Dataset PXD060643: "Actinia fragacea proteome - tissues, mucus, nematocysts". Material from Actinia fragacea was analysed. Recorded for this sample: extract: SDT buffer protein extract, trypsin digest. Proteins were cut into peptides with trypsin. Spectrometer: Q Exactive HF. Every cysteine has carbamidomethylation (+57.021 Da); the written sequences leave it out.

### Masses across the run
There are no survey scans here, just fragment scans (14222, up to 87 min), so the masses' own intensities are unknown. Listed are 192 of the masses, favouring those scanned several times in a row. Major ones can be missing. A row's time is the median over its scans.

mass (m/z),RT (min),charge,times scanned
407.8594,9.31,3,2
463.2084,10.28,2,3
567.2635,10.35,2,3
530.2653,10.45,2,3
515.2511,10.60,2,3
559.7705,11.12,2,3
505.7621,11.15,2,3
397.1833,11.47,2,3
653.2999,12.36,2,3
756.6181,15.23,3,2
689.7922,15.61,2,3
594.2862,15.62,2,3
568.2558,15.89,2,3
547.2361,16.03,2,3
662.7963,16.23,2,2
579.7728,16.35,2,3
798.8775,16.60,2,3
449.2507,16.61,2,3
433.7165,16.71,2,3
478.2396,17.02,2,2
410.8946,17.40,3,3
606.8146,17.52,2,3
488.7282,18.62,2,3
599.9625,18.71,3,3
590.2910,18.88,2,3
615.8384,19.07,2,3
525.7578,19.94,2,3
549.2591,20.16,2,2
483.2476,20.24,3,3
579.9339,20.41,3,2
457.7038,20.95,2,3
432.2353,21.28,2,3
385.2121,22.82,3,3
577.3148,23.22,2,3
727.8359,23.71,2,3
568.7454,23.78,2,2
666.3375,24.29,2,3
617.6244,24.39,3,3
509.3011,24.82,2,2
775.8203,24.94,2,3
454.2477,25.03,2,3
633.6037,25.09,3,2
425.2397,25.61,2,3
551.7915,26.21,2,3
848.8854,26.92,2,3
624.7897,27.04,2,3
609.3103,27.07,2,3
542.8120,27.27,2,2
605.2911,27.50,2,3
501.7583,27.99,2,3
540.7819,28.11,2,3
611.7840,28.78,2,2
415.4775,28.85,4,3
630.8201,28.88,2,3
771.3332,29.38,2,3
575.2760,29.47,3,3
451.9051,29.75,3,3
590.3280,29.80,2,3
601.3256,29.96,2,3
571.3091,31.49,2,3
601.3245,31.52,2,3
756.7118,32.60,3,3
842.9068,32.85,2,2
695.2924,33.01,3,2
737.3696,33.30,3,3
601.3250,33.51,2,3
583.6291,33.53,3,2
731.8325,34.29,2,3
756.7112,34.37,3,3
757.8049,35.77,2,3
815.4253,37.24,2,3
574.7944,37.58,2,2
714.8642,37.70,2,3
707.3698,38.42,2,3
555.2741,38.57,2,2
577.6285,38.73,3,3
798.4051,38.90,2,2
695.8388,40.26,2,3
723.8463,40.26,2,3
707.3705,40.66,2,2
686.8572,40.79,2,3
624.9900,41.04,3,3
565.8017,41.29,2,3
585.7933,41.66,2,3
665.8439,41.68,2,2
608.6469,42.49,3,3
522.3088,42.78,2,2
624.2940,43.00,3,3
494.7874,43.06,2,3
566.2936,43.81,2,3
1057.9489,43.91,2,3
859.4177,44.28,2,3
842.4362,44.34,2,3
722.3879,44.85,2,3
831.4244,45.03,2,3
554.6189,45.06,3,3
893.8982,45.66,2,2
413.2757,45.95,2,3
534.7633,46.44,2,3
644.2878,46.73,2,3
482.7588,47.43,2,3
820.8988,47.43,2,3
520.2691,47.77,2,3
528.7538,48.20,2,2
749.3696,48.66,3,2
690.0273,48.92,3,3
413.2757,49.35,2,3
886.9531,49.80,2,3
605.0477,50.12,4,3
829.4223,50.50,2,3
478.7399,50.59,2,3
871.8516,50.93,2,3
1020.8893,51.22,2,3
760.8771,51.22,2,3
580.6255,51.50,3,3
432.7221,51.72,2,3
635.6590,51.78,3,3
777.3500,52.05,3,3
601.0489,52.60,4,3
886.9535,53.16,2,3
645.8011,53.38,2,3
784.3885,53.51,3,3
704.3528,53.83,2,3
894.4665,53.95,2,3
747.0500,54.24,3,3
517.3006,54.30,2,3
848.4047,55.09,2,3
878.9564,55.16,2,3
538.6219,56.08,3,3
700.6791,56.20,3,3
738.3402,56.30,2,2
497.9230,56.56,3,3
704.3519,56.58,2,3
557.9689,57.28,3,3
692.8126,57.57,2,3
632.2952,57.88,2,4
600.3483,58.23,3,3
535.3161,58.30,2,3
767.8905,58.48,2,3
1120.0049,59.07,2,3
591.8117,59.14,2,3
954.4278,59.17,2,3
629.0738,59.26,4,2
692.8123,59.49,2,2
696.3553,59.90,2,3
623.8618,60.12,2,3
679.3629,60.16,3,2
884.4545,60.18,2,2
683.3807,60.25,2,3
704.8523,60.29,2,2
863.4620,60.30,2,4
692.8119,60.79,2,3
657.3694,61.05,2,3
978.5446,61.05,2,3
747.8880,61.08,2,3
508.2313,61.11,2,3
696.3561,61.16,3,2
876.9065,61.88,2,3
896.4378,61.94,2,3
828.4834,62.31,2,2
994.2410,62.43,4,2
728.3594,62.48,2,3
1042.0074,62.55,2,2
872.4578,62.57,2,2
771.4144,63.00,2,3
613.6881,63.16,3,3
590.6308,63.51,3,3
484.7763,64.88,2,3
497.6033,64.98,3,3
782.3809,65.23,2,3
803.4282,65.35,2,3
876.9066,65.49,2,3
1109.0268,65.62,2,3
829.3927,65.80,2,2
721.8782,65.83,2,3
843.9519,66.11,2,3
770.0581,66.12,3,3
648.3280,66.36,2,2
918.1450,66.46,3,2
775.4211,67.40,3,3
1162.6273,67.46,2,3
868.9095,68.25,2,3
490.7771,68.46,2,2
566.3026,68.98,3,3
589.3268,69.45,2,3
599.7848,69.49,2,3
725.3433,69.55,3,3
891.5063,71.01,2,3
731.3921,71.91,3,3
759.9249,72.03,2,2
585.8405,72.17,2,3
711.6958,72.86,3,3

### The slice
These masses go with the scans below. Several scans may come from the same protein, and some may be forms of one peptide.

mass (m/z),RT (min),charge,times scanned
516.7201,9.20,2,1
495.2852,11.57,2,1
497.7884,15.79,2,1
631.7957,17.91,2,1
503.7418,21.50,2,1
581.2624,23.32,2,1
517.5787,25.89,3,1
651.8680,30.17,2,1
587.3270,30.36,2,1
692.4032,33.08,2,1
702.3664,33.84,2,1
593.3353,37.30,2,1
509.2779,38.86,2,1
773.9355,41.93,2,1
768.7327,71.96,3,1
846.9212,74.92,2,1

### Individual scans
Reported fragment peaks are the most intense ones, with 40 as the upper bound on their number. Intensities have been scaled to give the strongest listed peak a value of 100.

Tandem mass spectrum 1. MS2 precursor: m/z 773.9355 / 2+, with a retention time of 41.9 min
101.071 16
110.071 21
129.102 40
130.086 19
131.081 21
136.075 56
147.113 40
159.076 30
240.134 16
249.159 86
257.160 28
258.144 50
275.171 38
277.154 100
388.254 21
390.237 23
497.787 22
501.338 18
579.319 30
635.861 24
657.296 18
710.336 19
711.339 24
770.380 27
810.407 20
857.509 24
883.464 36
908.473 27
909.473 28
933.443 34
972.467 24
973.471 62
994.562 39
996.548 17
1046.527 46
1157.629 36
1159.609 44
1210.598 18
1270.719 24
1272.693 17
Candidate sequences:
1. YIIYHNEILIQK (99%)
Fragment assignments: 277.154 b2, 249.159 a2, 136.075 imm. Y, 258.144 y2-NH3, 1046.527 b8, 1159.609 b9, 129.102 y1-H2O, 147.113 y1, 994.562 y8, 275.171 y2, 1157.629 y9, 933.443 b7, 579.319 y9^2, 257.160 y2-H2O, 1270.719 y10, 857.509 y7, 635.861 y10^2, 390.237 b3, 497.787 y8^2, 110.071 imm. H, 388.254 y3, 130.086 y1-NH3, 501.338 y4, 1272.693 b10, 101.071 imm. Q

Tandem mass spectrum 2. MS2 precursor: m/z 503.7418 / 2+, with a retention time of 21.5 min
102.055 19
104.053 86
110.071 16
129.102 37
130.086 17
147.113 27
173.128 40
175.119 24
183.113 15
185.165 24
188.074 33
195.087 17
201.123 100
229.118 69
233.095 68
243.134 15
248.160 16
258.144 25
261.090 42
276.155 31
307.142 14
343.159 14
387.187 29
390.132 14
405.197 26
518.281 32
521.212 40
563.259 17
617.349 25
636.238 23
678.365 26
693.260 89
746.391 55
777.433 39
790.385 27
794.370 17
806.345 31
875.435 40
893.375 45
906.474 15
Candidate sequences:
1. MEEVIEEK (99%)
Fragment assignments: 104.053 imm. M, 233.095 a2, 746.391 y6, 261.090 b2, 875.435 y7, 129.102 y1-H2O, 518.281 y4, 276.155 y2, 387.187 y3-H2O, 147.113 y1, 405.197 y3, 258.144 y2-H2O, 617.349 y5, 102.055 imm. E, 130.086 y1-NH3, 390.132 b3

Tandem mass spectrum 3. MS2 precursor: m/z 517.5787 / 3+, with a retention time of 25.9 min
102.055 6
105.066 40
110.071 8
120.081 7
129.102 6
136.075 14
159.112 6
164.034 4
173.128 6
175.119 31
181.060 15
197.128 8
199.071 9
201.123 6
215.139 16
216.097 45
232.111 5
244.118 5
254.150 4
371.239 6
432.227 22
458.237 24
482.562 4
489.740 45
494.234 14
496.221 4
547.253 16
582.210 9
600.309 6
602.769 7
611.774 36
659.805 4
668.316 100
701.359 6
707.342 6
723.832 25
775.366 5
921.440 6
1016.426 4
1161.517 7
Candidate sequences:
1. SQLEDDRNVGFDR (99%)
Fragment assignments: 668.316 y11^2, 216.097 b2, 489.740 y8^2, 611.774 y10^2, 175.119 y1, 723.832 y12-NH3^2, 432.227 y7^2, 547.253 y9^2, 494.234 y4, 199.071 b2-NH3, 120.081 imm. F, 602.769 y10-H2O^2, 707.342 y6, 102.055 imm. E, 659.805 y11-NH3^2

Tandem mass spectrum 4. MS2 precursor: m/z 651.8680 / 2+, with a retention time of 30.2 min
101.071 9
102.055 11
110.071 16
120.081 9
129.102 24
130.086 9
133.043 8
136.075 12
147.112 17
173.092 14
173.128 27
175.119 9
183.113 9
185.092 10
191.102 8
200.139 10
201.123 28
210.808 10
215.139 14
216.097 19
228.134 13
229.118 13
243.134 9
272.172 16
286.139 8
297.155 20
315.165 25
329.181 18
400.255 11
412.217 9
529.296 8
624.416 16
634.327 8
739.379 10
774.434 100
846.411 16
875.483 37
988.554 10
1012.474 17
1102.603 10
Candidate sequences:
1. VTNLTPGTTSLAK (90%)
Fragment assignments: 774.434 y8, 875.483 y9, 201.123 b2, 173.128 a2, 315.165 b3, 129.102 y1-H2O, 297.155 b3-H2O, 216.097 int. TN, 329.181 int. TNL, 147.112 y1, 215.139 int. LT, 228.134 int. NL, 400.255 y4-H2O, 1102.603 y11, 200.139 y2-H2O, 183.113 b2-H2O, 130.086 y1-NH3, 529.296 b5

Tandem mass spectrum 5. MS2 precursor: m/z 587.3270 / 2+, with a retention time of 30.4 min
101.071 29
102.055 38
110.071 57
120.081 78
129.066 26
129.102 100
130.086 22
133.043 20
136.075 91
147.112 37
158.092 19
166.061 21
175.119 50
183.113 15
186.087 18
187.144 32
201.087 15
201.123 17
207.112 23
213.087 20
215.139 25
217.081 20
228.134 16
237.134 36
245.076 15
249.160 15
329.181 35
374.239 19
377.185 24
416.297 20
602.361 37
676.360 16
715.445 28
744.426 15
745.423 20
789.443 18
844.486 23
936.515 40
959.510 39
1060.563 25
Candidate sequences:
1. LTDELADLKR (99%)
Fragment assignments: 175.119 y1, 959.510 y8, 102.055 imm. E, 602.361 y5, 187.144 a2, 715.445 y6, 1060.563 y9, 215.139 b2, 844.486 y7, 416.297 y3, 158.092 y1-NH3

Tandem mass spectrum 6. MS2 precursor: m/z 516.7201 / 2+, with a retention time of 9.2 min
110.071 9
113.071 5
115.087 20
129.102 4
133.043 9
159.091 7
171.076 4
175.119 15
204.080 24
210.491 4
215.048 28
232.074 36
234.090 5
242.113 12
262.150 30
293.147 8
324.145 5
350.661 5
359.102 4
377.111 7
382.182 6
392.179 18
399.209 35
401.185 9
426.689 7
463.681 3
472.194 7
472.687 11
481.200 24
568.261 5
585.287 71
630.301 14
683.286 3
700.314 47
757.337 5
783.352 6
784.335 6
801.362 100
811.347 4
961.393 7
Candidate sequences:
1. ACTDWHSR (99%)
Fragment assignments: 801.362 y6, 585.287 y4, 700.314 y5, 232.074 b2, 399.209 y3, 262.150 y2, 481.200 y7^2, 204.080 a2, 392.179 y6-H2O^2, 175.119 y1, 472.687 y7-NH3^2, 110.071 imm. H, 133.043 imm. C(cam), 401.185 y6^2, 293.147 y4^2, 159.091 imm. W, 377.111 int. CTD, 961.393 y7, 472.194 y7-H2O^2, 784.335 y6-NH3, 783.352 y6-H2O, 382.182 y3-NH3, 324.145 int. WH, 568.261 y4-NH3, 350.661 y5^2, 359.102 int. CTD-H2O, 683.286 y5-NH3

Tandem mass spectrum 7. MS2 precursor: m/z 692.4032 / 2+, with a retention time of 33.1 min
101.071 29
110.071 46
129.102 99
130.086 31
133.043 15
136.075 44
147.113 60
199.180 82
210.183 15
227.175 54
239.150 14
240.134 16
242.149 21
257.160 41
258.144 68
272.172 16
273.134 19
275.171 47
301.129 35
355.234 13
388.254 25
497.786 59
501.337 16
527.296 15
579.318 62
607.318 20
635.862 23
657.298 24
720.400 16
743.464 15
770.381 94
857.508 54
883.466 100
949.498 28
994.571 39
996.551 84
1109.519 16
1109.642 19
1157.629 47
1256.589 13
Against scan 1, this peptide measures about 163.06 Da lighter. The peaks in common include that scan's y3, y4, y7, y8, y8^2, y9, y9^2 and y10^2. Shifted by that mass: that scan's b3 to 227.175 (b2 here), b7 to 770.381 (b6 here), b8 to 883.466 (b7 here), b9 to 996.551 (b8 here), b10 to 1109.642 (b9 here).
Candidate sequences:
1. IIYHNEILIQK (99%)
Fragment assignments: 883.466 b7, 129.102 y1-H2O, 770.381 b6, 996.551 b8, 199.180 a2, 258.144 y2-NH3, 579.318 y9^2, 147.113 y1, 497.786 y8^2, 857.508 y7, 227.175 b2, 275.171 y2, 1157.629 y9, 110.071 imm. H, 136.075 imm. Y, 257.160 y2-H2O, 994.571 y8, 301.129 int. YH, 130.086 y1-NH3, 101.071 imm. Q, 388.254 y3, 635.862 y10^2, 242.149 int. IQ, 273.134 int. YH-CO, 1109.642 b9, 501.337 y4, 743.464 y6, 527.296 b4, 355.234 int. LIQ

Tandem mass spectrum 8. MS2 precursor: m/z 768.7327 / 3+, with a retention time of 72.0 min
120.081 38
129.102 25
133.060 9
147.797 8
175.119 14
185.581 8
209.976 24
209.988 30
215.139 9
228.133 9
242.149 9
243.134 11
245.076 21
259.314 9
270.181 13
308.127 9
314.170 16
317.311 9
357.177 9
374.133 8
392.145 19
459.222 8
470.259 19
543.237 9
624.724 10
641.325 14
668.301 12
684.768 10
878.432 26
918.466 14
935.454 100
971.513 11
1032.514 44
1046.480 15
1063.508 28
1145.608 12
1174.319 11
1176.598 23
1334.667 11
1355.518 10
Candidate sequences:
1. GVIEAIGTSAASALQGPIQDSYR (90%)
Fragment assignments: 935.454 y8, 1063.508 y9, 878.432 y7, 129.102 a2, 1176.598 y10, 470.259 b5, 314.170 int. IEA, 1046.480 y9-NH3, 175.119 y1, 270.181 b3, 668.301 y5, 1334.667 y12, 243.134 int. IE, 215.139 int. IE-CO, 357.177 int. IQD, 242.149 int. LQ, 459.222 y8-H2O^2

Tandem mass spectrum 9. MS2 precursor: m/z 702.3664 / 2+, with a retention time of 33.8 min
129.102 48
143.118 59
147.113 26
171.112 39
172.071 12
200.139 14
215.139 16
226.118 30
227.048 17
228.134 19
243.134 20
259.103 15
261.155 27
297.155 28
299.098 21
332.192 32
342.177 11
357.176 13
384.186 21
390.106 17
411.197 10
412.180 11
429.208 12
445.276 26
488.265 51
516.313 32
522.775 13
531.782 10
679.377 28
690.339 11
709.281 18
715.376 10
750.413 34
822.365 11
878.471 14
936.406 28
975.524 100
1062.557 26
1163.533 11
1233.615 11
Candidate sequences:
1. GLGNSPQAYALANK (99%)
Fragment assignments: 975.524 y9, 143.118 a2, 488.265 y9^2, 129.102 y1-H2O, 171.112 b2, 750.413 y7, 516.313 y5, 332.192 y3, 226.118 int. PQ, 297.155 int. PQA, 679.377 y6, 261.155 y2, 147.113 y1, 445.276 y4, 1062.557 y10, 384.186 int. SPQA, 228.134 b3, 259.103 int. GNS, 878.471 y8, 200.139 a3, 522.775 y10-H2O^2, 429.208 b5, 172.071 int. GN, 1233.615 y12, 412.180 b5-NH3, 342.177 b4, 531.782 y10^2, 411.197 b5-H2O

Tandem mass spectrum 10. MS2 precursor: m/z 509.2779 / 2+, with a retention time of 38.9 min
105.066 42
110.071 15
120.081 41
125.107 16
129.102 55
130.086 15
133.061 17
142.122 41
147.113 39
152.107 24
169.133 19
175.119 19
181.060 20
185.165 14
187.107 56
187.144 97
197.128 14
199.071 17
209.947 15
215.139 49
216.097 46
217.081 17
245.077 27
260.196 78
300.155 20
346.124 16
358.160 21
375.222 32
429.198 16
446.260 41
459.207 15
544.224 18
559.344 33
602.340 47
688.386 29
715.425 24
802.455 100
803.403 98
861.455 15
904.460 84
Against scan 5, this peptide measures about 156.10 Da lighter. Recurring here: that scan's b2. Shifted by that mass: scan 5's y3 to 260.196 (y2 here), y5 to 446.260 (y4 here), y6 to 559.344 (y5 here), y7 to 688.386 (y6 here), y9 to 904.460 (y8 here).
Candidate sequences:
1. LTDELADLK (99%)
Fragment assignments: 187.144 a2, 904.460 y8, 260.196 y2, 129.102 y1-H2O, 215.139 b2, 446.260 y4, 147.113 y1, 559.344 y5, 375.222 y3, 688.386 y6, 245.077 int. DE, 358.160 int. DEL, 300.155 int. LAD, 217.081 int. TD, 199.071 int. TD-H2O, 429.198 int. DELA, 346.124 int. TDE, 130.086 y1-NH3, 459.207 b4, 197.128 b2-H2O

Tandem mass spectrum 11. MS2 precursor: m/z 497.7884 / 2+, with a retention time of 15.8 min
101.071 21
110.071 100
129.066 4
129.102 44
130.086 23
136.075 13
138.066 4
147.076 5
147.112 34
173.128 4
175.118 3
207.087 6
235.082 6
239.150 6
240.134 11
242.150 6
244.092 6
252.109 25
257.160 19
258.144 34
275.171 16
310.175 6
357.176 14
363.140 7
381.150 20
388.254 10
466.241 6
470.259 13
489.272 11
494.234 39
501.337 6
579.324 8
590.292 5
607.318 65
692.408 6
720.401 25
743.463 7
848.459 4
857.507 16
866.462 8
Compared with scan 7, this peptide measures about 389.23 Da lighter. Shared peaks include scan 7's y1, y2, y3, y4, y6 and y7. Shifted by that mass: scan 7's b6 to 381.150 (b3 here), b7 to 494.234 (b4 here), b8 to 607.318 (b5 here), b9 to 720.401 (b6 here).
Candidate sequences:
1. HNEILIQK (99%)
Fragment assignments: 110.071 imm. H, 607.318 b5, 129.102 y1-H2O, 494.234 b4, 147.112 y1, 258.144 y2-NH3, 252.109 b2, 720.401 b6, 130.086 y1-NH3, 101.071 imm. Q, 381.150 b3, 257.160 y2-H2O, 857.507 y7, 275.171 y2, 357.176 int. NEI, 470.259 int. NEIL, 489.272 precursor-NH3^2, 388.254 y3, 579.324 a5, 363.140 b3-H2O, 743.463 y6, 466.241 a4, 692.408 a6, 501.337 y4, 244.092 int. NE, 235.082 b2-NH3, 242.150 int. IQ, 590.292 b5-NH3, 848.459 b7

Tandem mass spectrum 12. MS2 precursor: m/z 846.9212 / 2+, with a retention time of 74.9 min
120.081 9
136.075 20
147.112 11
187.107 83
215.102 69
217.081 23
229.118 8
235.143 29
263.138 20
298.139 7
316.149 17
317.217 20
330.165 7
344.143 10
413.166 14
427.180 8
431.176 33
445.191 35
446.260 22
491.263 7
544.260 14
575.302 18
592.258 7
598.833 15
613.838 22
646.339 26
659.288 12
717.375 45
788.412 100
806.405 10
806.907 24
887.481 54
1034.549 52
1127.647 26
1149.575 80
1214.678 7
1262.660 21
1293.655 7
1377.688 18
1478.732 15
Candidate sequences:
1. DVTDLDFVAAAEEGLK (99%)
Fragment assignments: 788.412 y8, 187.107 a2, 1149.575 y11, 215.102 b2, 887.481 y9, 1034.549 y10, 717.375 y7, 445.191 int. TDLD, 431.176 b4, 646.339 y6, 217.081 int. TD, 446.260 y4, 1262.660 y12, 317.217 y3, 575.302 y5, 1377.688 y13, 316.149 b3, 1478.732 y14, 544.260 b5, 413.166 b4-H2O, 659.288 b6, 147.112 y1, 344.143 int. DLD, 120.081 imm. F, 229.118 int. DL, 330.165 int. TDL, 298.139 b3-H2O

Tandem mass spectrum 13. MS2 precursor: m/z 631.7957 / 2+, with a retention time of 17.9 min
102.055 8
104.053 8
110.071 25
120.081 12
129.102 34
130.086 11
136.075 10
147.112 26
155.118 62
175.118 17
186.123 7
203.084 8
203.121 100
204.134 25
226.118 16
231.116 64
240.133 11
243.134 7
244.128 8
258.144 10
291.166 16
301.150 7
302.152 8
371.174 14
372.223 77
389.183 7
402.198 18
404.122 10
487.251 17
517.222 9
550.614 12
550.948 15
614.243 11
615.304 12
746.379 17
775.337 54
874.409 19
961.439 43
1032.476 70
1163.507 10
Candidate sequences:
1. LMGSVCQDPQK (98%)
Fragment assignments: 372.223 y3, 775.337 y6, 961.439 y8, 129.102 y1-H2O, 147.112 y1, 874.409 y7, 487.251 y4, 226.118 int. GSV-H2O, 371.174 b4-H2O, 615.304 y5, 130.086 y1-NH3, 404.122 int. CQD, 258.144 y2-NH3, 104.053 imm. M, 244.128 int. GSV, 302.152 b3, 389.183 b4

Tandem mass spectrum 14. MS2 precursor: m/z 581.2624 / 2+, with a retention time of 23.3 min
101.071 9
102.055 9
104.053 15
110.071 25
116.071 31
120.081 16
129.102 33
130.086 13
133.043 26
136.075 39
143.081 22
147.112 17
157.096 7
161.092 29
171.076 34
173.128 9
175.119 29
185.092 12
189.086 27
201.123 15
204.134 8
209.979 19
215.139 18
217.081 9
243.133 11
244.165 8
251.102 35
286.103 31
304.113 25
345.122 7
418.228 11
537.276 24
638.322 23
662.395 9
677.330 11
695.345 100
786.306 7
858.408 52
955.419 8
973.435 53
Candidate sequences:
1. STDYGTSFQR (99%)
Fragment assignments: 695.345 y6, 973.435 y8, 858.408 y7, 136.075 imm. Y, 171.076 b2-H2O, 286.103 b3-H2O, 161.092 a2, 175.119 y1, 189.086 b2, 304.113 b3, 537.276 y4, 638.322 y5, 120.081 imm. F, 677.330 y6-H2O, 217.081 int. TD, 101.071 imm. Q, 955.419 y8-H2O

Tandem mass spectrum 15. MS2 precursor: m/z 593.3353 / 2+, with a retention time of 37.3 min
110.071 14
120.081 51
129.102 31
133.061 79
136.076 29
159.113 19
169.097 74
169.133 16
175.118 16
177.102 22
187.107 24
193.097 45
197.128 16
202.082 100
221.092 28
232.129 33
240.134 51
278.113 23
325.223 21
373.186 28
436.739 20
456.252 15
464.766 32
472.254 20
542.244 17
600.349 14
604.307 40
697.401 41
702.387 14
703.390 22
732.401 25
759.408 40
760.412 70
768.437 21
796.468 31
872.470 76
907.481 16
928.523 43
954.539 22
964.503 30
Candidate sequences:
1. VSAPVKPFQVN (99%)
Fragment assignments: 133.061 y1, 169.097 b2-H2O, 120.081 imm. F, 240.134 b3-H2O, 928.523 y8, 697.401 int. PVKPFQ, 604.307 y5, 232.129 y2, 464.766 y8^2, 373.186 int. PFQ, 732.401 y6, 187.107 b2, 954.539 b9, 325.223 int. PVK, 472.254 int. PFQV, 159.113 a2, 456.252 y8-NH3^2

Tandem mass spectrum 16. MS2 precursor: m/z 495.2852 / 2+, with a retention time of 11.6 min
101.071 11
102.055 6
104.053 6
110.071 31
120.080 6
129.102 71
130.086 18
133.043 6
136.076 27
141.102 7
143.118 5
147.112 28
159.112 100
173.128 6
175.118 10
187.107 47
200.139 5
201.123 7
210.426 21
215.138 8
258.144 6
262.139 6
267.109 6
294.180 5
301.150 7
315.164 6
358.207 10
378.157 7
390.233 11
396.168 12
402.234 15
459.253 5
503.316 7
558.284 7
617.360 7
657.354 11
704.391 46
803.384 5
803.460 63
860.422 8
Candidate sequences:
1. SVVSNIKDK (99%)
Fragment assignments: 159.112 a2, 129.102 y1-H2O, 803.460 y7, 187.107 b2, 704.391 y6, 147.112 y1, 130.086 y1-NH3, 402.234 y7^2, 390.233 y3, 301.150 int. VSN, 617.360 y5, 503.316 y4, 315.164 int. SNI, 262.139 y2

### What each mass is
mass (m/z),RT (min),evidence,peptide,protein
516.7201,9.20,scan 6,ACTDWHSR,Uncharacterized protein LOC116306328 (A0A6P8IYH9)
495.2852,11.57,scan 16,SVVSNIKDK,Vinculin (A0A6P8HPZ5)
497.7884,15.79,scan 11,HNEILIQK,ZP domain-containing protein-like isoform X1 (A0A6P8IIX6)
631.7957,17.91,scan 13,LMGSVCQDPQK,Vinculin (A0A6P8HPZ5)
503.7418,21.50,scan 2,MEEVIEEK,FK506-binding protein 5-like (A0A6P8HFQ2)
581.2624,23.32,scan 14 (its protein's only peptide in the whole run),STDYGTSFQR,VPS10 domain-containing receptor SorCS1-like (A0A6P8HAP6) (rests on one peptide)
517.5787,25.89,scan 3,SQLEDDRNVGFDR,ZP domain-containing protein-like isoform X1 (A0A6P8IIX6)
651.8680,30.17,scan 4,VTNLTPGTTSLAK,Vinculin (A0A6P8HPZ5)
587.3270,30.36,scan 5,LTDELADLKR,Vinculin (A0A6P8HPZ5)
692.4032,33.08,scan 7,IIYHNEILIQK,ZP domain-containing protein-like isoform X1 (A0A6P8IIX6)
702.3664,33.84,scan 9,GLGNSPQAYALANK,Vinculin (A0A6P8HPZ5)
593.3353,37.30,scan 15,VSAPVKPFQVN,ZP domain-containing protein-like isoform X1 (A0A6P8IIX6)
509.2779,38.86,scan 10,LTDELADLK,Vinculin (A0A6P8HPZ5)
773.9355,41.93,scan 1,YIIYHNEILIQK,ZP domain-containing protein-like isoform X1 (A0A6P8IIX6)
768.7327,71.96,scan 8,GVIEAIGTSAASALQGPIQDSYR,Enhancer of mRNA-decapping protein 4-like isoform X1 (A0A6P8H813)
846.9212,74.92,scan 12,DVTDLDFVAAAEEGLK,Prominin-1-A-like isoform X1 (A0A6P8HTV5)

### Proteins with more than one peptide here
- Scans 1, 3, 7, 11 and 15: 5 peptides of ZP domain-containing protein-like isoform X1 (LOC116301747, A0A6P8IIX6, Actinia tenebrosa). These scans cover residues 283-295, 319-329 and 390-401 of its 666 residues.
- Scans 4, 5, 9, 10, 13 and 16: 6 peptides of Vinculin (LOC116293823, A0A6P8HPZ5, Actinia tenebrosa). These scans cover residues 160-172, 304-314, 440-449, 451-464 and 693-701 of its 970 residues.